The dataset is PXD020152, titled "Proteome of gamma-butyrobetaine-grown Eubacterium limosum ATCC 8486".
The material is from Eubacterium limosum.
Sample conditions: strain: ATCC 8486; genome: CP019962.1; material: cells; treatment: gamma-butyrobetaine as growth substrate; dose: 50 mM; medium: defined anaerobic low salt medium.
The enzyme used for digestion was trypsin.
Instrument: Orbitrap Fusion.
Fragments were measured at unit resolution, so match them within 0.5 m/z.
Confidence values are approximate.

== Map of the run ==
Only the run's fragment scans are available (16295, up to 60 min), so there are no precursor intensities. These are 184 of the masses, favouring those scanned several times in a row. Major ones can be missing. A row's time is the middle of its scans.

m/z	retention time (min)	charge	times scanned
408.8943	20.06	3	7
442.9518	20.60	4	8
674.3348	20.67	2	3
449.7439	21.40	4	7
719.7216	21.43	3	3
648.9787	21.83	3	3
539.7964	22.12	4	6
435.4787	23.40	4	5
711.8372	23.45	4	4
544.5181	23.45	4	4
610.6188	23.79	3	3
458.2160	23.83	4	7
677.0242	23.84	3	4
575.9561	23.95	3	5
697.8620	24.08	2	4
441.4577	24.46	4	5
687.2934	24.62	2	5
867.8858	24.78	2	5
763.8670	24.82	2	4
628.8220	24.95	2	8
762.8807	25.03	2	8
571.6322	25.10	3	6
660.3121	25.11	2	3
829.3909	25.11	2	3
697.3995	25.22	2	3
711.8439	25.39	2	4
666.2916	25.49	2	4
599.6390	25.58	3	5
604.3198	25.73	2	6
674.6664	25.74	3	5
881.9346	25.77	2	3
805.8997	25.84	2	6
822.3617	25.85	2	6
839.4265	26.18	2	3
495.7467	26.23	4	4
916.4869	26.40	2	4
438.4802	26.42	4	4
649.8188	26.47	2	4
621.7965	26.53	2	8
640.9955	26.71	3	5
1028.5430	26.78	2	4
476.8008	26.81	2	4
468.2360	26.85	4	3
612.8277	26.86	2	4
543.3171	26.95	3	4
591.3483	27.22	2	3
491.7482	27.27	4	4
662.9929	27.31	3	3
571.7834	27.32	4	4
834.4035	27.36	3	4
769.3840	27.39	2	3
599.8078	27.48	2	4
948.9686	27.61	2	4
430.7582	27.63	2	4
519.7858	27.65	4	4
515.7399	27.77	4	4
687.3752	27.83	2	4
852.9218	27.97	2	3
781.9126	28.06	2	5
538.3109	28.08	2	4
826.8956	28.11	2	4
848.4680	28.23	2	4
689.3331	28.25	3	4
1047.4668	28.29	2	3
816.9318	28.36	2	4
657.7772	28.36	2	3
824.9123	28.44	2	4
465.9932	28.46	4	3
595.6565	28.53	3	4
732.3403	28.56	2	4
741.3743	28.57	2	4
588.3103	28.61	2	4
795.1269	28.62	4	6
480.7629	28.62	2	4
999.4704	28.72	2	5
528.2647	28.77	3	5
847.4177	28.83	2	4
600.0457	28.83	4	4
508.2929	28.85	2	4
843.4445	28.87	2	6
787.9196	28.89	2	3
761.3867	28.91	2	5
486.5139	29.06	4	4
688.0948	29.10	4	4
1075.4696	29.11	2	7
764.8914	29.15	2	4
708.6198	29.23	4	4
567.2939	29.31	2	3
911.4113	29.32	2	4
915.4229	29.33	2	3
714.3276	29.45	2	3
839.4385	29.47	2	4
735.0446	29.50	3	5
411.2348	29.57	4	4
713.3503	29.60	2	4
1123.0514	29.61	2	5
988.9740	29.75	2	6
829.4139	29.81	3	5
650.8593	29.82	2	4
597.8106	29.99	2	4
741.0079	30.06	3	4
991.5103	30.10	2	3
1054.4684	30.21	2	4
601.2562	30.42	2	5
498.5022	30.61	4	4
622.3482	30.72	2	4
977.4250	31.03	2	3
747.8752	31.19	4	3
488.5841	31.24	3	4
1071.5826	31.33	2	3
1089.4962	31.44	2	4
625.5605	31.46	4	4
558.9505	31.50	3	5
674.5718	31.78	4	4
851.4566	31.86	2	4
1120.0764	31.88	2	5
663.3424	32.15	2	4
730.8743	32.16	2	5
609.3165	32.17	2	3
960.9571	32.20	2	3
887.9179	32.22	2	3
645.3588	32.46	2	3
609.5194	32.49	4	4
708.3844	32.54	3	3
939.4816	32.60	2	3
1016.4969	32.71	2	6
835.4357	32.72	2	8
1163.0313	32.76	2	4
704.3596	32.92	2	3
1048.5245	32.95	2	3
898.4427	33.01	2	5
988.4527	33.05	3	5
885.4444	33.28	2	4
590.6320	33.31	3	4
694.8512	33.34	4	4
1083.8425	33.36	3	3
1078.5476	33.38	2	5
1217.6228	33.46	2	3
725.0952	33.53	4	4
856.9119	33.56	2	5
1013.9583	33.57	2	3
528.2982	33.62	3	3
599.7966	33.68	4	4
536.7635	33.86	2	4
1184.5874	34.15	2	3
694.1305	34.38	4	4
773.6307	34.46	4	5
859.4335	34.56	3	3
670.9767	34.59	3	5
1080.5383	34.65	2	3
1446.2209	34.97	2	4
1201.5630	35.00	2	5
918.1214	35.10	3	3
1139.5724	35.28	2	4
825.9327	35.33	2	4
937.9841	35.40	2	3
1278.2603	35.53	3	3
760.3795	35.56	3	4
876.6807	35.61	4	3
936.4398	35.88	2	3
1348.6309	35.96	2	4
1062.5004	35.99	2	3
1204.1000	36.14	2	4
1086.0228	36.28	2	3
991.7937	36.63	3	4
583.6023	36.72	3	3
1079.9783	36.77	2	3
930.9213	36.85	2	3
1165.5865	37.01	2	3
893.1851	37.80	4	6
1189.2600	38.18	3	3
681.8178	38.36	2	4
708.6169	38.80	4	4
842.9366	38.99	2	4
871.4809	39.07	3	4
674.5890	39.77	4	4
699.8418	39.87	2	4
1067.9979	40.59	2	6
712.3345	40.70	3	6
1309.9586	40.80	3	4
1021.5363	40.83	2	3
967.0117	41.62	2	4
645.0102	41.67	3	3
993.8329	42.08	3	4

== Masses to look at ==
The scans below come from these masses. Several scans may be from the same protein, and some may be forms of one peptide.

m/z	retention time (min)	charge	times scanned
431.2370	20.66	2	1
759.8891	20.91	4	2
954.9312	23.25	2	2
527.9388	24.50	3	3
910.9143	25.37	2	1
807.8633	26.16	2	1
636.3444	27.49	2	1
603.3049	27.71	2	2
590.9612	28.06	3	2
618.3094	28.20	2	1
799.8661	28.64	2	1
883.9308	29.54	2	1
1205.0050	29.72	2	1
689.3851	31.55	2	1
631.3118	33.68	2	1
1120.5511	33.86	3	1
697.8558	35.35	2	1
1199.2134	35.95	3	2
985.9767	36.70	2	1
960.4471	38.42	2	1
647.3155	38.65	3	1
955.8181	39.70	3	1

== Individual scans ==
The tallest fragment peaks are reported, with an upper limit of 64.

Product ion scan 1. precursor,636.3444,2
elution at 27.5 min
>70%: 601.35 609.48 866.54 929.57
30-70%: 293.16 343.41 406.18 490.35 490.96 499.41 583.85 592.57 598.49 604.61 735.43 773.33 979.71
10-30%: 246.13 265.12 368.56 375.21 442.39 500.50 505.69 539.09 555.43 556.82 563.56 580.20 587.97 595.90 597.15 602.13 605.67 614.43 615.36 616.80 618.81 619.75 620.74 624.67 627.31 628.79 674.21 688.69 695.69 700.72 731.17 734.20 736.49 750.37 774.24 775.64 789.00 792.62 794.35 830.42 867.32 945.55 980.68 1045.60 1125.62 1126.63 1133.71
Candidate peptides:
1. YEIMHVGVPVK [secure, 99%]
Ions assigned: 246.13 [y2] | 265.12 [a2] | 293.16 [b2] | 343.41 [y3] | 368.56 [y7 2+] | 406.18 [b3] | 442.39 [y4] | 490.35 [y9 2+] | 499.41 [y5] | 500.50 [y5 isotope] | 598.49 [y6] | 627.31 [precursor-H2O 2+] | 674.21 [b5] | 735.43 [y7] | 736.49 [y7 isotope] | 773.33 [b6] | 774.24 [b6 isotope] | 830.42 [b7] | 866.54 [y8] | 929.57 [b8] | 979.71 [y9] | 980.68 [y9 isotope] | 1125.62 [b10] | 1126.63 [b10 isotope]

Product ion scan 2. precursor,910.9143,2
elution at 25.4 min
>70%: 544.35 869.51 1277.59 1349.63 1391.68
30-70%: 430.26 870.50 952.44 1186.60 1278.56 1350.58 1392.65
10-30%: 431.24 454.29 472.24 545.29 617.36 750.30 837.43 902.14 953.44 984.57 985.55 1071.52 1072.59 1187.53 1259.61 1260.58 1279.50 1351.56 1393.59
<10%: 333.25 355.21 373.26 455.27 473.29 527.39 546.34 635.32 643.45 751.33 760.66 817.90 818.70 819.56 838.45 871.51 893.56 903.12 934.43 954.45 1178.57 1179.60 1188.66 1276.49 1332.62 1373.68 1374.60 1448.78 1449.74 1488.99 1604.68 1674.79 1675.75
Candidate peptides:
1. SVDAVYDSDPEVNPDAK [secure, 99%]
Ions assigned: 333.25 [y3] | 355.21 [b4-H2O] | 373.26 [b4] | 430.26 [y4] | 431.24 [y4 isotope] | 454.29 [b5-H2O] | 472.24 [b5] | 473.29 [b5 isotope] | 544.35 [y5] | 545.29 [y5 isotope] | 617.36 [b6-H2O] | 635.32 [b6] | 643.45 [y6] | 750.30 [b7] | 751.33 [b7 isotope] | 760.66 [y14 2+] | 817.90 [y15 2+] | 837.43 [b8] | 838.45 [b8 isotope] | 869.51 [y8] | 870.50 [y8 isotope] | 902.14 [precursor-H2O 2+] | 934.43 [b9-H2O] | 952.44 [b9] | 953.44 [b9 isotope] | 984.57 [y9] | 985.55 [y9 isotope] | 1071.52 [y10] | 1072.59 [y10 isotope] | 1178.57 [b11] | 1186.60 [y11] | 1187.53 [y11 isotope] | 1259.61 [b12-H2O] | 1260.58 [b12-H2O isotope] | 1277.59 [b12] | 1278.56 [b12 isotope] | 1332.62 [y12-NH3] | 1349.63 [y12] | 1350.58 [y12 isotope] | 1373.68 [b13-H2O] | 1374.60 [b13-NH3] | 1391.68 [b13] | 1392.65 [b13 isotope] | 1448.78 [y13] | 1449.74 [y13 isotope] | 1674.79 [b16]

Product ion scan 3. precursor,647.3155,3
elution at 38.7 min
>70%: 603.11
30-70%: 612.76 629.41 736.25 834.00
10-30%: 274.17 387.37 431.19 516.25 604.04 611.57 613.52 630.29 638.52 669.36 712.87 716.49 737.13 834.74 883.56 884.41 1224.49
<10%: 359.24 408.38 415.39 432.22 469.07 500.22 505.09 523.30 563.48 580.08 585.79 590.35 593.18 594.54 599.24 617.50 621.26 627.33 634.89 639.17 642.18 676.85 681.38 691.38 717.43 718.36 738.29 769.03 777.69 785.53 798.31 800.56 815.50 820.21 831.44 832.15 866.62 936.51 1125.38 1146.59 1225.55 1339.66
Candidate peptides:
1. DYGDEGVPEYVISELVR [secure, 99%]
Ions assigned: 274.17 [y2] | 387.37 [y3] | 516.25 [y4] | 580.08 [b5] | 603.11 [y10 2+] | 612.76 [b11 2+] | 669.36 [b12 2+] | 712.87 [b13 2+] | 716.49 [y6] | 717.43 [y6 isotope] | 736.25 [b7] | 737.13 [b7 isotope] | 777.69 [b14 2+] | 815.50 [y7] | 831.44 [y15 2+] | 834.00 [b15 2+] | 883.56 [b16 2+] | 1125.38 [b10] | 1224.49 [b11] | 1225.55 [b11 isotope]

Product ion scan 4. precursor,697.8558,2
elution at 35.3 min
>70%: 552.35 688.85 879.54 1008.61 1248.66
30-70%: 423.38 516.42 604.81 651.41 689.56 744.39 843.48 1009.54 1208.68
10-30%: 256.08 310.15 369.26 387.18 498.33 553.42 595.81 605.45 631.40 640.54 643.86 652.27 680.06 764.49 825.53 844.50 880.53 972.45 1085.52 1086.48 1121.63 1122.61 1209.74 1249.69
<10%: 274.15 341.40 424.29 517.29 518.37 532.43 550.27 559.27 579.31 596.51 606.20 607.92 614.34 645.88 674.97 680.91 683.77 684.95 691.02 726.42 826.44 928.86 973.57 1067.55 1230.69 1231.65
Candidate peptides:
1. DASLEDIVELYK [secure, 99%]
Ions assigned: 256.08 [b3-H2O] | 274.15 [b3] | 310.15 [y2] | 369.26 [b4-H2O] | 387.18 [b4] | 423.38 [y3] | 424.29 [y3 isotope] | 498.33 [b5-H2O] | 516.42 [b5] | 517.29 [b5 isotope] | 552.35 [y4] | 553.42 [y4 isotope] | 604.81 [y10 2+] | 631.40 [b6] | 640.54 [y11 2+] | 651.41 [y5] | 652.27 [y5 isotope] | 688.85 [precursor-H2O 2+] | 726.42 [b7-H2O] | 744.39 [b7] | 764.49 [y6] | 825.53 [b8-H2O] | 843.48 [b8] | 844.50 [b8 isotope] | 879.54 [y7] | 880.53 [y7 isotope] | 972.45 [b9] | 973.57 [b9 isotope] | 1008.61 [y8] | 1009.54 [y8 isotope] | 1067.55 [b10-H2O] | 1085.52 [b10] | 1086.48 [b10 isotope] | 1121.63 [y9] | 1122.61 [y9 isotope] | 1208.68 [y10] | 1209.74 [y10 isotope] | 1230.69 [b11-H2O] | 1248.66 [b11] | 1249.69 [b11 isotope]

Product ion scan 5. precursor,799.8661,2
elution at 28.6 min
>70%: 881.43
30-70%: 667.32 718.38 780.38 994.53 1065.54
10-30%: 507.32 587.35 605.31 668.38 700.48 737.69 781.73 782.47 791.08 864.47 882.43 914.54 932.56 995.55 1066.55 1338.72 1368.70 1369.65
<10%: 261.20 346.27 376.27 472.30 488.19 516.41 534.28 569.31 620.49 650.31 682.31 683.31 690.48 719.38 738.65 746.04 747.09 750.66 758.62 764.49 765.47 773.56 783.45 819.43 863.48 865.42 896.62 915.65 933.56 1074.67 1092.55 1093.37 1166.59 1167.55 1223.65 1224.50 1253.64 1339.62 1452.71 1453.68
Candidate peptides:
1. VMDSTAITLC(+57.02)MDNK [secure, 99%]
Ions assigned: 261.20 [y2] | 346.27 [b3] | 376.27 [y3] | 507.32 [y4] | 516.41 [b5-H2O] | 534.28 [b5] | 587.35 [b6-H2O] | 605.31 [b6] | 650.31 [y5-NH3] | 667.32 [y5] | 668.38 [y5 isotope] | 690.48 [a7] | 700.48 [b7-H2O] | 718.38 [b7] | 719.38 [b7 isotope] | 750.66 [y13 2+] | 780.38 [y6] | 791.08 [precursor-H2O 2+] | 819.43 [b8] | 863.48 [y7-H2O] | 864.47 [y7-NH3] | 865.42 [y7-NH3 isotope] | 881.43 [y7] | 882.43 [y7 isotope] | 914.54 [b9-H2O] | 915.65 [b9-H2O isotope] | 932.56 [b9] | 933.56 [b9 isotope] | 994.53 [y8] | 995.55 [y8 isotope] | 1065.54 [y9] | 1066.55 [y9 isotope] | 1074.67 [b10-H2O] | 1092.55 [b10] | 1093.37 [b10 isotope] | 1166.59 [y10] | 1167.55 [y10 isotope] | 1223.65 [b11] | 1224.50 [b11 isotope] | 1253.64 [y11] | 1338.72 [b12] | 1339.62 [b12 isotope] | 1368.70 [y12] | 1369.65 [y12 isotope] | 1452.71 [b13] | 1453.68 [b13 isotope]

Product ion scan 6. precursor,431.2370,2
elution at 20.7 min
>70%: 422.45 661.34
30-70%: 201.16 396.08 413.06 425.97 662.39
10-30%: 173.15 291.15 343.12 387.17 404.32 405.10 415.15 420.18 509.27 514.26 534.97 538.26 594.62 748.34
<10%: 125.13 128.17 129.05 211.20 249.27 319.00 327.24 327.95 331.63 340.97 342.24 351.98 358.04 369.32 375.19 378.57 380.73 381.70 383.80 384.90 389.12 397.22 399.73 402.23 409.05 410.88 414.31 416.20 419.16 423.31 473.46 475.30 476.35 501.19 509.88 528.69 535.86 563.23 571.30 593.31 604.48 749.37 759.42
Candidate peptides:
1. LSGEALSGK [secure, 99%]
Ions assigned: 129.05 [y1-H2O] | 173.15 [a2] | 201.16 [b2] | 291.15 [y3] | 387.17 [b4] | 404.32 [y4] | 422.45 [precursor-H2O 2+] | 475.30 [y5] | 571.30 [b6] | 661.34 [y7] | 748.34 [y8] | 749.37 [y8 isotope]

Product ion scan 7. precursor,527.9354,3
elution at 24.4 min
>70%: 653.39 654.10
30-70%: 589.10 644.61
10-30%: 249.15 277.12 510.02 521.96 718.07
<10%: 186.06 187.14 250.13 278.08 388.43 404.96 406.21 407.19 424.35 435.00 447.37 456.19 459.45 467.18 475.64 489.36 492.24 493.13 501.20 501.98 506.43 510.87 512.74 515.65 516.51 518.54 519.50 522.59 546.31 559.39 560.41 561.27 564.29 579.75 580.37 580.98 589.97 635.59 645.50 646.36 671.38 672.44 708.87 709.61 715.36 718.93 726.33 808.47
Candidate peptides:
1. FEEGTPLHPDVVNK [secure, 99%]
Ions assigned: 249.15 [a2] | 277.12 [b2] | 404.96 [y7 2+] | 406.21 [b3] | 407.19 [b3 isotope] | 456.19 [b8 2+] | 510.02 [y9 2+] | 521.96 [precursor-H2O 3+] | 546.31 [b5-H2O] | 560.41 [y10 2+] | 589.10 [y11 2+] | 644.61 [y12-H2O 2+] | 653.39 [y12 2+] | 671.38 [y6] | 672.44 [y6 isotope] | 718.07 [y13 2+]

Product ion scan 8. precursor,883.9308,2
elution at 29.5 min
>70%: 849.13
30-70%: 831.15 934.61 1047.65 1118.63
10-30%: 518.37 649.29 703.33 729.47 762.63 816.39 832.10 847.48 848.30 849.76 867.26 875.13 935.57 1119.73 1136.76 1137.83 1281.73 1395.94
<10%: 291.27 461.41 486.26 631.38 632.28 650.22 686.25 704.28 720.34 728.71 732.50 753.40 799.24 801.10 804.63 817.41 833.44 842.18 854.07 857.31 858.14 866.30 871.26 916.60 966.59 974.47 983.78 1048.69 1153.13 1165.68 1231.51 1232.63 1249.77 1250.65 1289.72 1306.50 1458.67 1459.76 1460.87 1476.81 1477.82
Candidate peptides:
1. NEQNYALSDTLGGLGSK [secure, 99%]
Ions assigned: 291.27 [y3] | 461.41 [y5] | 486.26 [b4] | 518.37 [y6] | 649.29 [b5] | 650.22 [b5 isotope] | 703.33 [b6-NH3] | 704.28 [b6-NH3 isotope] | 720.34 [b6] | 732.50 [y8] | 762.63 [y15 2+] | 816.39 [b7-NH3] | 817.41 [b7-NH3 isotope] | 833.44 [b7] | 847.48 [y9] | 875.13 [precursor-H2O 2+] | 916.60 [y10-H2O] | 934.61 [y10] | 935.57 [y10 isotope] | 1047.65 [y11] | 1048.69 [y11 isotope] | 1118.63 [y12] | 1119.73 [y12 isotope] | 1249.77 [b11] | 1250.65 [b11 isotope] | 1281.73 [y13] | 1289.72 [b12-NH3] | 1395.94 [y14] | 1458.67 [b14-H2O] | 1459.76 [b14-NH3] | 1476.81 [b14] | 1477.82 [b14 isotope]

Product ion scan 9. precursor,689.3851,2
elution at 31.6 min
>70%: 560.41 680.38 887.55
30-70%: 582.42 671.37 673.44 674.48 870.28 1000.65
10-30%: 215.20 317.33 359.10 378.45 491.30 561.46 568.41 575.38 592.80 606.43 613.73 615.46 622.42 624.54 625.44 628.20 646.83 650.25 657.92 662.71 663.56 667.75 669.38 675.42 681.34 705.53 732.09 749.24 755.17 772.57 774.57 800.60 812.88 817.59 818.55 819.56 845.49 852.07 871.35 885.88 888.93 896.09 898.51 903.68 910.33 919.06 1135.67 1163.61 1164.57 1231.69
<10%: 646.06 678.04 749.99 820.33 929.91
Candidate peptides:
1. LTYIDVIN(+0.98)QGLK [uncertain, 55%]
2. LTYIDVINQ(+0.98)GLK [uncertain, 40%]
Ions assigned (first sequence): 215.20 [b2] | 317.33 [y3] | 491.30 [b4] | 560.41 [y5] | 561.46 [y5 isotope] | 582.42 [y10 2+] | 606.43 [b5] | 673.44 [y6] | 674.48 [y6 isotope] | 680.38 [precursor-H2O 2+] | 705.53 [b6] | 772.57 [y7] | 800.60 [b7-H2O] | 818.55 [b7] | 819.56 [b7 isotope] | 887.55 [y8] | 1000.65 [y9] | 1163.61 [y10] | 1164.57 [y10 isotope] | 1231.69 [b11]

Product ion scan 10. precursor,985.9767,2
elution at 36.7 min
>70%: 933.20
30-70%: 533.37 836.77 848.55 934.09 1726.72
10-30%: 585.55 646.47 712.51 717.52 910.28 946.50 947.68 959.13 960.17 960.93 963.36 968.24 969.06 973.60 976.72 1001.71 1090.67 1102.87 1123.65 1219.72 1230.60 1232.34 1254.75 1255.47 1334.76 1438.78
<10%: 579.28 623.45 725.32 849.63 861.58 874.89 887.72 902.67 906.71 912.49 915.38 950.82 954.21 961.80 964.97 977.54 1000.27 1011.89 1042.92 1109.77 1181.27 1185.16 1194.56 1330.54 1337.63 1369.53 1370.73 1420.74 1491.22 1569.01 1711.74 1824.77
Candidate peptides:
1. ISSDYADEELMAIC(+57.02)ILK [secure, 99%]
Ions assigned: 533.37 [y4] | 646.47 [y5] | 717.52 [y6] | 848.55 [y7] | 849.63 [y7 isotope] | 1090.67 [y9] | 1123.65 [b10] | 1219.72 [y10] | 1334.76 [y11] | 1420.74 [b13-H2O] | 1438.78 [b13] | 1569.01 [y13] | 1711.74 [b15] | 1824.77 [b16]

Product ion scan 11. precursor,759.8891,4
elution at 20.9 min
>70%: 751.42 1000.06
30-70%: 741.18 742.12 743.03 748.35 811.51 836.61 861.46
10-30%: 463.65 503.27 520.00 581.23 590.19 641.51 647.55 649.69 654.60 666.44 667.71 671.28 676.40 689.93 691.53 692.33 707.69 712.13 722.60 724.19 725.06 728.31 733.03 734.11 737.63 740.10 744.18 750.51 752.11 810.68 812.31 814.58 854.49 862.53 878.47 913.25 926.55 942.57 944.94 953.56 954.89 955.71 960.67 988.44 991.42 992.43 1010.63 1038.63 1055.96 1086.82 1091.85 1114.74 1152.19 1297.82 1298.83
Candidate peptides: none found

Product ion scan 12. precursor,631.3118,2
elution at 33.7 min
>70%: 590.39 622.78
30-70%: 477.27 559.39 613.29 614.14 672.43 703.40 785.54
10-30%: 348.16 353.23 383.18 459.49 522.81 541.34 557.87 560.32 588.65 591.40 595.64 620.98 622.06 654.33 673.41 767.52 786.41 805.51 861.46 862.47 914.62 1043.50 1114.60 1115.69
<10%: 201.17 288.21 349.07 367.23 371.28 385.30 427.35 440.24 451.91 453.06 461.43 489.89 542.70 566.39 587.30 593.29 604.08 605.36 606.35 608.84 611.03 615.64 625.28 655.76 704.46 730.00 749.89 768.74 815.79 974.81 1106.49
Candidate peptides:
1. GETIGTIIEEAE [secure, 99%]
Ions assigned: 201.17 [y2-H2O] | 288.21 [b3] | 348.16 [y3] | 383.18 [b4-H2O] | 440.24 [b5-H2O] | 477.27 [y4] | 541.34 [b6-H2O] | 559.39 [b6] | 560.32 [b6 isotope] | 590.39 [y5] | 591.40 [y5 isotope] | 622.78 [precursor-H2O 2+] | 654.33 [b7-H2O] | 672.43 [b7] | 673.41 [b7 isotope] | 703.40 [y6] | 704.46 [y6 isotope] | 767.52 [b8-H2O] | 785.54 [b8] | 861.46 [y8] | 914.62 [b9] | 1043.50 [b10] | 1114.60 [b11] | 1115.69 [b11 isotope]

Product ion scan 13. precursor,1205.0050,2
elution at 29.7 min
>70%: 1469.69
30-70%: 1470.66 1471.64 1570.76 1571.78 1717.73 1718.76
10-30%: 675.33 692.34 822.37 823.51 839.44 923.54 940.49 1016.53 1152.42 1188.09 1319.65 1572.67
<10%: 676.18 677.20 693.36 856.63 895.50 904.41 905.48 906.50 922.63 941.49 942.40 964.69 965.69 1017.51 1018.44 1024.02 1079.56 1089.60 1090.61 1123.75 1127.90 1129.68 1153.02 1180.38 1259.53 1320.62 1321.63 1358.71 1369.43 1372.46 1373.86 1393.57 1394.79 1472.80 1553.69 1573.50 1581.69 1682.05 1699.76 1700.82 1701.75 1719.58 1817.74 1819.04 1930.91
Candidate peptides:
1. AYEDNVFTPNEIC(+57.02)YQC(+57.02)EEK [secure, 99%]
Ions assigned: 675.33 [b6-NH3 or y5-H2O] | 692.34 [b6] | 693.36 [y5] | 822.37 [b7-NH3] | 839.44 [b7] | 923.54 [b8-NH3] | 940.49 [b8] | 941.49 [b8 isotope] | 1016.53 [y7] | 1017.51 [y7 isotope] | 1129.68 [y8] | 1393.57 [b12] | 1469.69 [y11] | 1470.66 [y11 isotope] | 1570.76 [y12] | 1571.78 [y12 isotope] | 1700.82 [y13-NH3] | 1701.75 [y13-NH3 isotope] | 1717.73 [y13] | 1718.76 [y13 isotope] | 1930.91 [y15]

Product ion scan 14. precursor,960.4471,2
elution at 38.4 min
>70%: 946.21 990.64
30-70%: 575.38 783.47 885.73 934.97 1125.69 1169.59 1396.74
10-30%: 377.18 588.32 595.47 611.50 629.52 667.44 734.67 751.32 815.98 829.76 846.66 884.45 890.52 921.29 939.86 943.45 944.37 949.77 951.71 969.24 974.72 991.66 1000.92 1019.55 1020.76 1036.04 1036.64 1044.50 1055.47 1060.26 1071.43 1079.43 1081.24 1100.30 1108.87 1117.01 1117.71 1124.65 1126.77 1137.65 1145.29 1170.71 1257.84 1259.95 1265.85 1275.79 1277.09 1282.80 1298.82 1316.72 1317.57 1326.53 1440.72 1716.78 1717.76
Candidate peptides:
1. DFNFNIDGLTGMDLYGK [secure, 99%]
Ions assigned: 377.18 [b3] | 595.47 [y5] | 751.32 [b6] | 783.47 [y7] | 829.76 [y15 2+] | 884.45 [y8] | 951.71 [precursor-H2O 2+] | 1019.55 [b9-NH3] | 1036.64 [b9] | 1137.65 [b10] | 1169.59 [y11] | 1170.71 [y11 isotope] | 1282.80 [y12] | 1396.74 [y13] | 1440.72 [b13] | 1716.78 [b15] | 1717.76 [b15 isotope]

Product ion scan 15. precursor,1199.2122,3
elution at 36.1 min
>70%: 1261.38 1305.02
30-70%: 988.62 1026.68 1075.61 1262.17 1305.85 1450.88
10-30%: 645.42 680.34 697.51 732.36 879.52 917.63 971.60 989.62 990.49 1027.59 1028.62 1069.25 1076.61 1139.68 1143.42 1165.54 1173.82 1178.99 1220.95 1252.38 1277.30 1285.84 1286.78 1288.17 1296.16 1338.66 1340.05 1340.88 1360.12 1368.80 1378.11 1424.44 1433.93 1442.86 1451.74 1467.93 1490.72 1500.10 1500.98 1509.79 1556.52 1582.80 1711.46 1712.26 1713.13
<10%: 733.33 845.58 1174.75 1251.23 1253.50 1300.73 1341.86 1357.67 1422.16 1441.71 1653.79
Candidate peptides: none found

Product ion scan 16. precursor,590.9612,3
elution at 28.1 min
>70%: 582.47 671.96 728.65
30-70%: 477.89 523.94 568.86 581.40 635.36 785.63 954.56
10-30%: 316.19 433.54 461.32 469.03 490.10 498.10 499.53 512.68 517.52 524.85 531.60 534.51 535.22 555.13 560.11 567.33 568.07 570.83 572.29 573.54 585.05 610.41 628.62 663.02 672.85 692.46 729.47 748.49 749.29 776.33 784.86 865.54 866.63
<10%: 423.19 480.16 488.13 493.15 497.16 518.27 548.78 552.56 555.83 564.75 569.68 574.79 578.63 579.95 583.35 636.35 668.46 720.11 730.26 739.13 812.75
Candidate peptides:
1. SDIISLHC(+57.02)PLTEETR [secure, 99%]
Ions assigned: 316.19 [b3] | 512.68 [b9 2+] | 523.94 [y13 3+] | 534.51 [y4] | 568.86 [b10 2+] | 628.62 [y10 2+] | 635.36 [y5] | 636.35 [y5 isotope] | 671.96 [y11 2+] | 728.65 [y12 2+] | 748.49 [y6 or b13 2+]

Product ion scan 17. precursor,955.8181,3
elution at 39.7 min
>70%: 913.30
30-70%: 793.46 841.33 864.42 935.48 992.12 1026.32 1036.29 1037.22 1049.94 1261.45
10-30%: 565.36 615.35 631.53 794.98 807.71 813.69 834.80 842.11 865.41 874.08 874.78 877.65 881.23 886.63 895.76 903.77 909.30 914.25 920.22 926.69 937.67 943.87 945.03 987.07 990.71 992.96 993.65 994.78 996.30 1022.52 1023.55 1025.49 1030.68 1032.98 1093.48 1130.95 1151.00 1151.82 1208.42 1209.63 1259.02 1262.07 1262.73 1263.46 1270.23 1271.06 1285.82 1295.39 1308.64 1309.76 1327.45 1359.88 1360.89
Candidate peptides: not identified

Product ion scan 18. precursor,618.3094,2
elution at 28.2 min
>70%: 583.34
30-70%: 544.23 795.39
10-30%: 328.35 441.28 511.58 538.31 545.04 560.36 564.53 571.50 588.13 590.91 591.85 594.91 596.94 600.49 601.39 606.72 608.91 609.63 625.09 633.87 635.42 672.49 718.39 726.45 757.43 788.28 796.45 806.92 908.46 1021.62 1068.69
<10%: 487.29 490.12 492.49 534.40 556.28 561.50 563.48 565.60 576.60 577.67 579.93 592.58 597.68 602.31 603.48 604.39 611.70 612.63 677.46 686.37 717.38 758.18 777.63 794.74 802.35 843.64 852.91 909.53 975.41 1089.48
Candidate peptides:
1. VDILC(+57.02)TC(+57.02)LNK [secure, 99%]
Ions assigned: 328.35 [b3] | 441.28 [b4] | 511.58 [y8 2+] | 534.40 [y4] | 583.34 [b5-H2O] | 609.63 [precursor-H2O 2+] | 635.42 [y5] | 795.39 [y6] | 796.45 [y6 isotope] | 908.46 [y7] | 909.53 [y7 isotope] | 975.41 [b8] | 1021.62 [y8] | 1089.48 [b9]

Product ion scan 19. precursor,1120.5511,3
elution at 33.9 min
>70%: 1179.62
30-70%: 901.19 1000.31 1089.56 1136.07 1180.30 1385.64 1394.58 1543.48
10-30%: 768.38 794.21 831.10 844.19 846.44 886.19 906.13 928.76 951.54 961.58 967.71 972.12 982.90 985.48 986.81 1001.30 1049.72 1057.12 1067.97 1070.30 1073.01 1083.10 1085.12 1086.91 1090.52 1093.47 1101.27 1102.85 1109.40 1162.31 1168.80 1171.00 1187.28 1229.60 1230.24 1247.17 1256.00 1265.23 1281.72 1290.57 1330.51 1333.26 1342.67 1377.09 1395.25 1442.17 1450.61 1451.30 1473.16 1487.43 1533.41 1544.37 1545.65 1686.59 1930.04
Candidate peptides: no confident match

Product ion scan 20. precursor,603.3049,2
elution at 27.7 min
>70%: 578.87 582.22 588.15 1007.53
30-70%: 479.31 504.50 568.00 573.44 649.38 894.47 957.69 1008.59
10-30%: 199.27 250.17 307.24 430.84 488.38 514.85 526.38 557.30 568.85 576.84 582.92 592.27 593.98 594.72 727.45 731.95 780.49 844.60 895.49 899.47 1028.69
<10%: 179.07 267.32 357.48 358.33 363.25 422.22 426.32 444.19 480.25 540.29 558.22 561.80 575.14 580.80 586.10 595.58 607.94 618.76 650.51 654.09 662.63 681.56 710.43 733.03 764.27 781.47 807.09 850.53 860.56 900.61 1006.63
Candidate peptides:
1. VVINMGLGDC(+57.02)K [secure, 99%]
Ions assigned: 199.27 [b2] | 307.24 [y2] | 422.22 [y3] | 426.32 [b4] | 479.31 [y4] | 480.25 [y4 isotope] | 504.50 [y9 2+] | 540.29 [b5-NH3] | 557.30 [b5] | 558.22 [b5 isotope] | 592.27 [y5] | 649.38 [y6] | 650.51 [y6 isotope] | 710.43 [b7-NH3] | 727.45 [b7] | 780.49 [y7] | 781.47 [y7 isotope] | 894.47 [y8] | 895.49 [y8 isotope] | 899.47 [b9] | 900.61 [b9 isotope] | 1007.53 [y9] | 1008.59 [y9 isotope]

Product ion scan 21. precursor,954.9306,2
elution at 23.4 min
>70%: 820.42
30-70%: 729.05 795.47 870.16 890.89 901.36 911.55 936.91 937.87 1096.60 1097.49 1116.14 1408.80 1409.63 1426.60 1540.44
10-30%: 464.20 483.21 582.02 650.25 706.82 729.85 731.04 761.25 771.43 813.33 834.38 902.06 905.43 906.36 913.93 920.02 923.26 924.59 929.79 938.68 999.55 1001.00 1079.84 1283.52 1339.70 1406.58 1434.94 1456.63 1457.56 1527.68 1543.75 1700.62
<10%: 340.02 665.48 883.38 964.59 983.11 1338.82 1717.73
Candidate peptides: none found

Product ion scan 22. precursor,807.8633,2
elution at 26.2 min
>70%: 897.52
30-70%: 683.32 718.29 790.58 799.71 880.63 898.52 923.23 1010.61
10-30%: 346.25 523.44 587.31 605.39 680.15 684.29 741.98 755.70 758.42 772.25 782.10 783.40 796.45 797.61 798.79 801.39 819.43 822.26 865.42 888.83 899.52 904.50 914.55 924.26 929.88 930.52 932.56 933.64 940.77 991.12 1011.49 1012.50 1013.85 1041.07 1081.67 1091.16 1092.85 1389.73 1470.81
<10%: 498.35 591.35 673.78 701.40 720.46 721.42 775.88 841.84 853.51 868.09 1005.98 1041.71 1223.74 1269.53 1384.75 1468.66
Against scan 5, the neutral mass is about 15.99 Da heavier. The peaks in common include scan 5's b3, b6, b7, b8 and b9. Moved by the same mass: scan 5's b13 to 1468.66, y4 to 523.44, y5 to 683.32, y6 to 796.45, y7 to 897.52.
Candidate peptides:
1. VMDSTAITLC(+57.02)M(+15.99)DNK [secure, 99%]
Ions assigned: 346.25 [b3] | 523.44 [y4] | 587.31 [b6-H2O] | 605.39 [b6] | 683.32 [y5] | 684.29 [y5 isotope] | 718.29 [b7] | 758.42 [y13 2+] | 796.45 [y6] | 797.61 [y6 isotope] | 801.39 [b8-H2O] | 819.43 [b8] | 897.52 [y7] | 898.52 [y7 isotope] | 914.55 [b9-H2O] | 932.56 [b9] | 1010.61 [y8] | 1011.49 [y8 isotope] | 1081.67 [y9] | 1384.75 [y12] | 1468.66 [b13]

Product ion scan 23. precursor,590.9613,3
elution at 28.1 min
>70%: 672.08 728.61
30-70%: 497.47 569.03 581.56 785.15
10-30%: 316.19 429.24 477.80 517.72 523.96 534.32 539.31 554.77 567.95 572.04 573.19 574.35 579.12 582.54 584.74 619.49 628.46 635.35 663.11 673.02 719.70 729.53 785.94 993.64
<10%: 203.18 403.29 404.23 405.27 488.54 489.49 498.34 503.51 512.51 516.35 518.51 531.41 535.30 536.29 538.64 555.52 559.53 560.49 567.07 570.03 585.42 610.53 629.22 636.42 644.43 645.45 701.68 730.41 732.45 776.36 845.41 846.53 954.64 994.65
Same precursor as scan 16 and at about the same time. Shared peaks include scan 16's b9 2+, b10 2+, y4, y5, y10 2+, y11 2+, y12 2+ and y13 3+.
Candidate peptides:
1. SDIISLHC(+57.02)PLTEETR [secure, 99%]
Ions assigned: 316.19 [b3] | 429.24 [b4] | 512.51 [b9 2+] | 523.96 [y13 3+] | 534.32 [y4] | 535.30 [y4 isotope] | 569.03 [b10 2+] | 572.04 [y9 2+] | 619.49 [b11 2+ or y10-H2O 2+] | 628.46 [y10 2+] | 635.35 [y5] | 636.42 [y5 isotope] | 672.08 [y11 2+] | 728.61 [y12 2+] | 785.15 [y13 2+] | 845.41 [y7]

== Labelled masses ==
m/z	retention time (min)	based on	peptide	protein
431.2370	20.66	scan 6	LSGEALSGK	pyrH
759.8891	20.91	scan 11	unknown	-
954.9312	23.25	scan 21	unknown	-
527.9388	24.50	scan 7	FEEGTPLHPDVVNK	Uncharacterized protein (A0AAC9QVQ1)
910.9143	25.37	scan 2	SVDAVYDSDPEVNPDAK	pyrH
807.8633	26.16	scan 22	VMDSTAITLC(+57.02)M(+15.99)DNK	pyrH
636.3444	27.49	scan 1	YEIMHVGVPVK	Uncharacterized protein (A0AAC9QVQ1)
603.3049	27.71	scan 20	VVINMGLGDC(+57.02)K	rplE
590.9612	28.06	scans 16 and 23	SDIISLHC(+57.02)PLTEETR	2-hydroxyacid dehydrogenase (A0ABT5ULH1)
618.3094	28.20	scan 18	VDILC(+57.02)TC(+57.02)LNK	Dihydrofolate reductase (A0AAC9W2E8)
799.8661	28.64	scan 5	VMDSTAITLC(+57.02)MDNK	pyrH
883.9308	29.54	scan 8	NEQNYALSDTLGGLGSK	Dihydrofolate reductase (A0AAC9W2E8)
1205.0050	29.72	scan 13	AYEDNVFTPNEIC(+57.02)YQC(+57.02)EEK	2-hydroxyacid dehydrogenase (A0ABT5ULH1)
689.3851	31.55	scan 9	LTYIDVIN(+0.98)QGLK (site uncertain)	pyrH
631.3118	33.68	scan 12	GETIGTIIEEAE	pyrH
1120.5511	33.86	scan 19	unknown	-
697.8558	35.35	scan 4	DASLEDIVELYK	Lactaldehyde reductase (A0AAC9QWA0)
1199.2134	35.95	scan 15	unknown	-
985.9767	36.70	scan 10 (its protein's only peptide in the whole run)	ISSDYADEELMAIC(+57.02)ILK	Hypoxanthine phosphoribosyltransferase (A0AAC9QTH7) (rests on one peptide)
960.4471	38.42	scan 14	DFNFNIDGLTGMDLYGK	2-hydroxyacid dehydrogenase (A0ABT5ULH1)
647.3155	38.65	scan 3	DYGDEGVPEYVISELVR	Dihydrofolate reductase (A0AAC9W2E8)
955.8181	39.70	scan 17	unknown	-

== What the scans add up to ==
- Scans 1 and 7: 2 peptides of Uncharacterized protein (B2M23_13005, A0AAC9QVQ1). These scans cover residues 3-13 and 44-57 of its 107 residues.
- Scans 2, 5, 6, 9, 12 and 22: 5 peptides of Uridylate kinase (pyrH, A0A0U3FE51). These scans cover residues 12-20, 160-176, 181-206 and 226-237 of its 237 residues.
- Scans 3, 8 and 18: 3 peptides of Dihydrofolate reductase (B2M23_04495, A0AAC9W2E8). These scans cover residues 104-120, 194-203 and 242-258 of its 300 residues.
- Scans 13, 14, 16 and 23: 3 peptides of 2-hydroxyacid dehydrogenase (PTZ04_05720, A0ABT5ULH1). These scans cover residues 129-145, 195-209 and 314-332 of its 345 residues.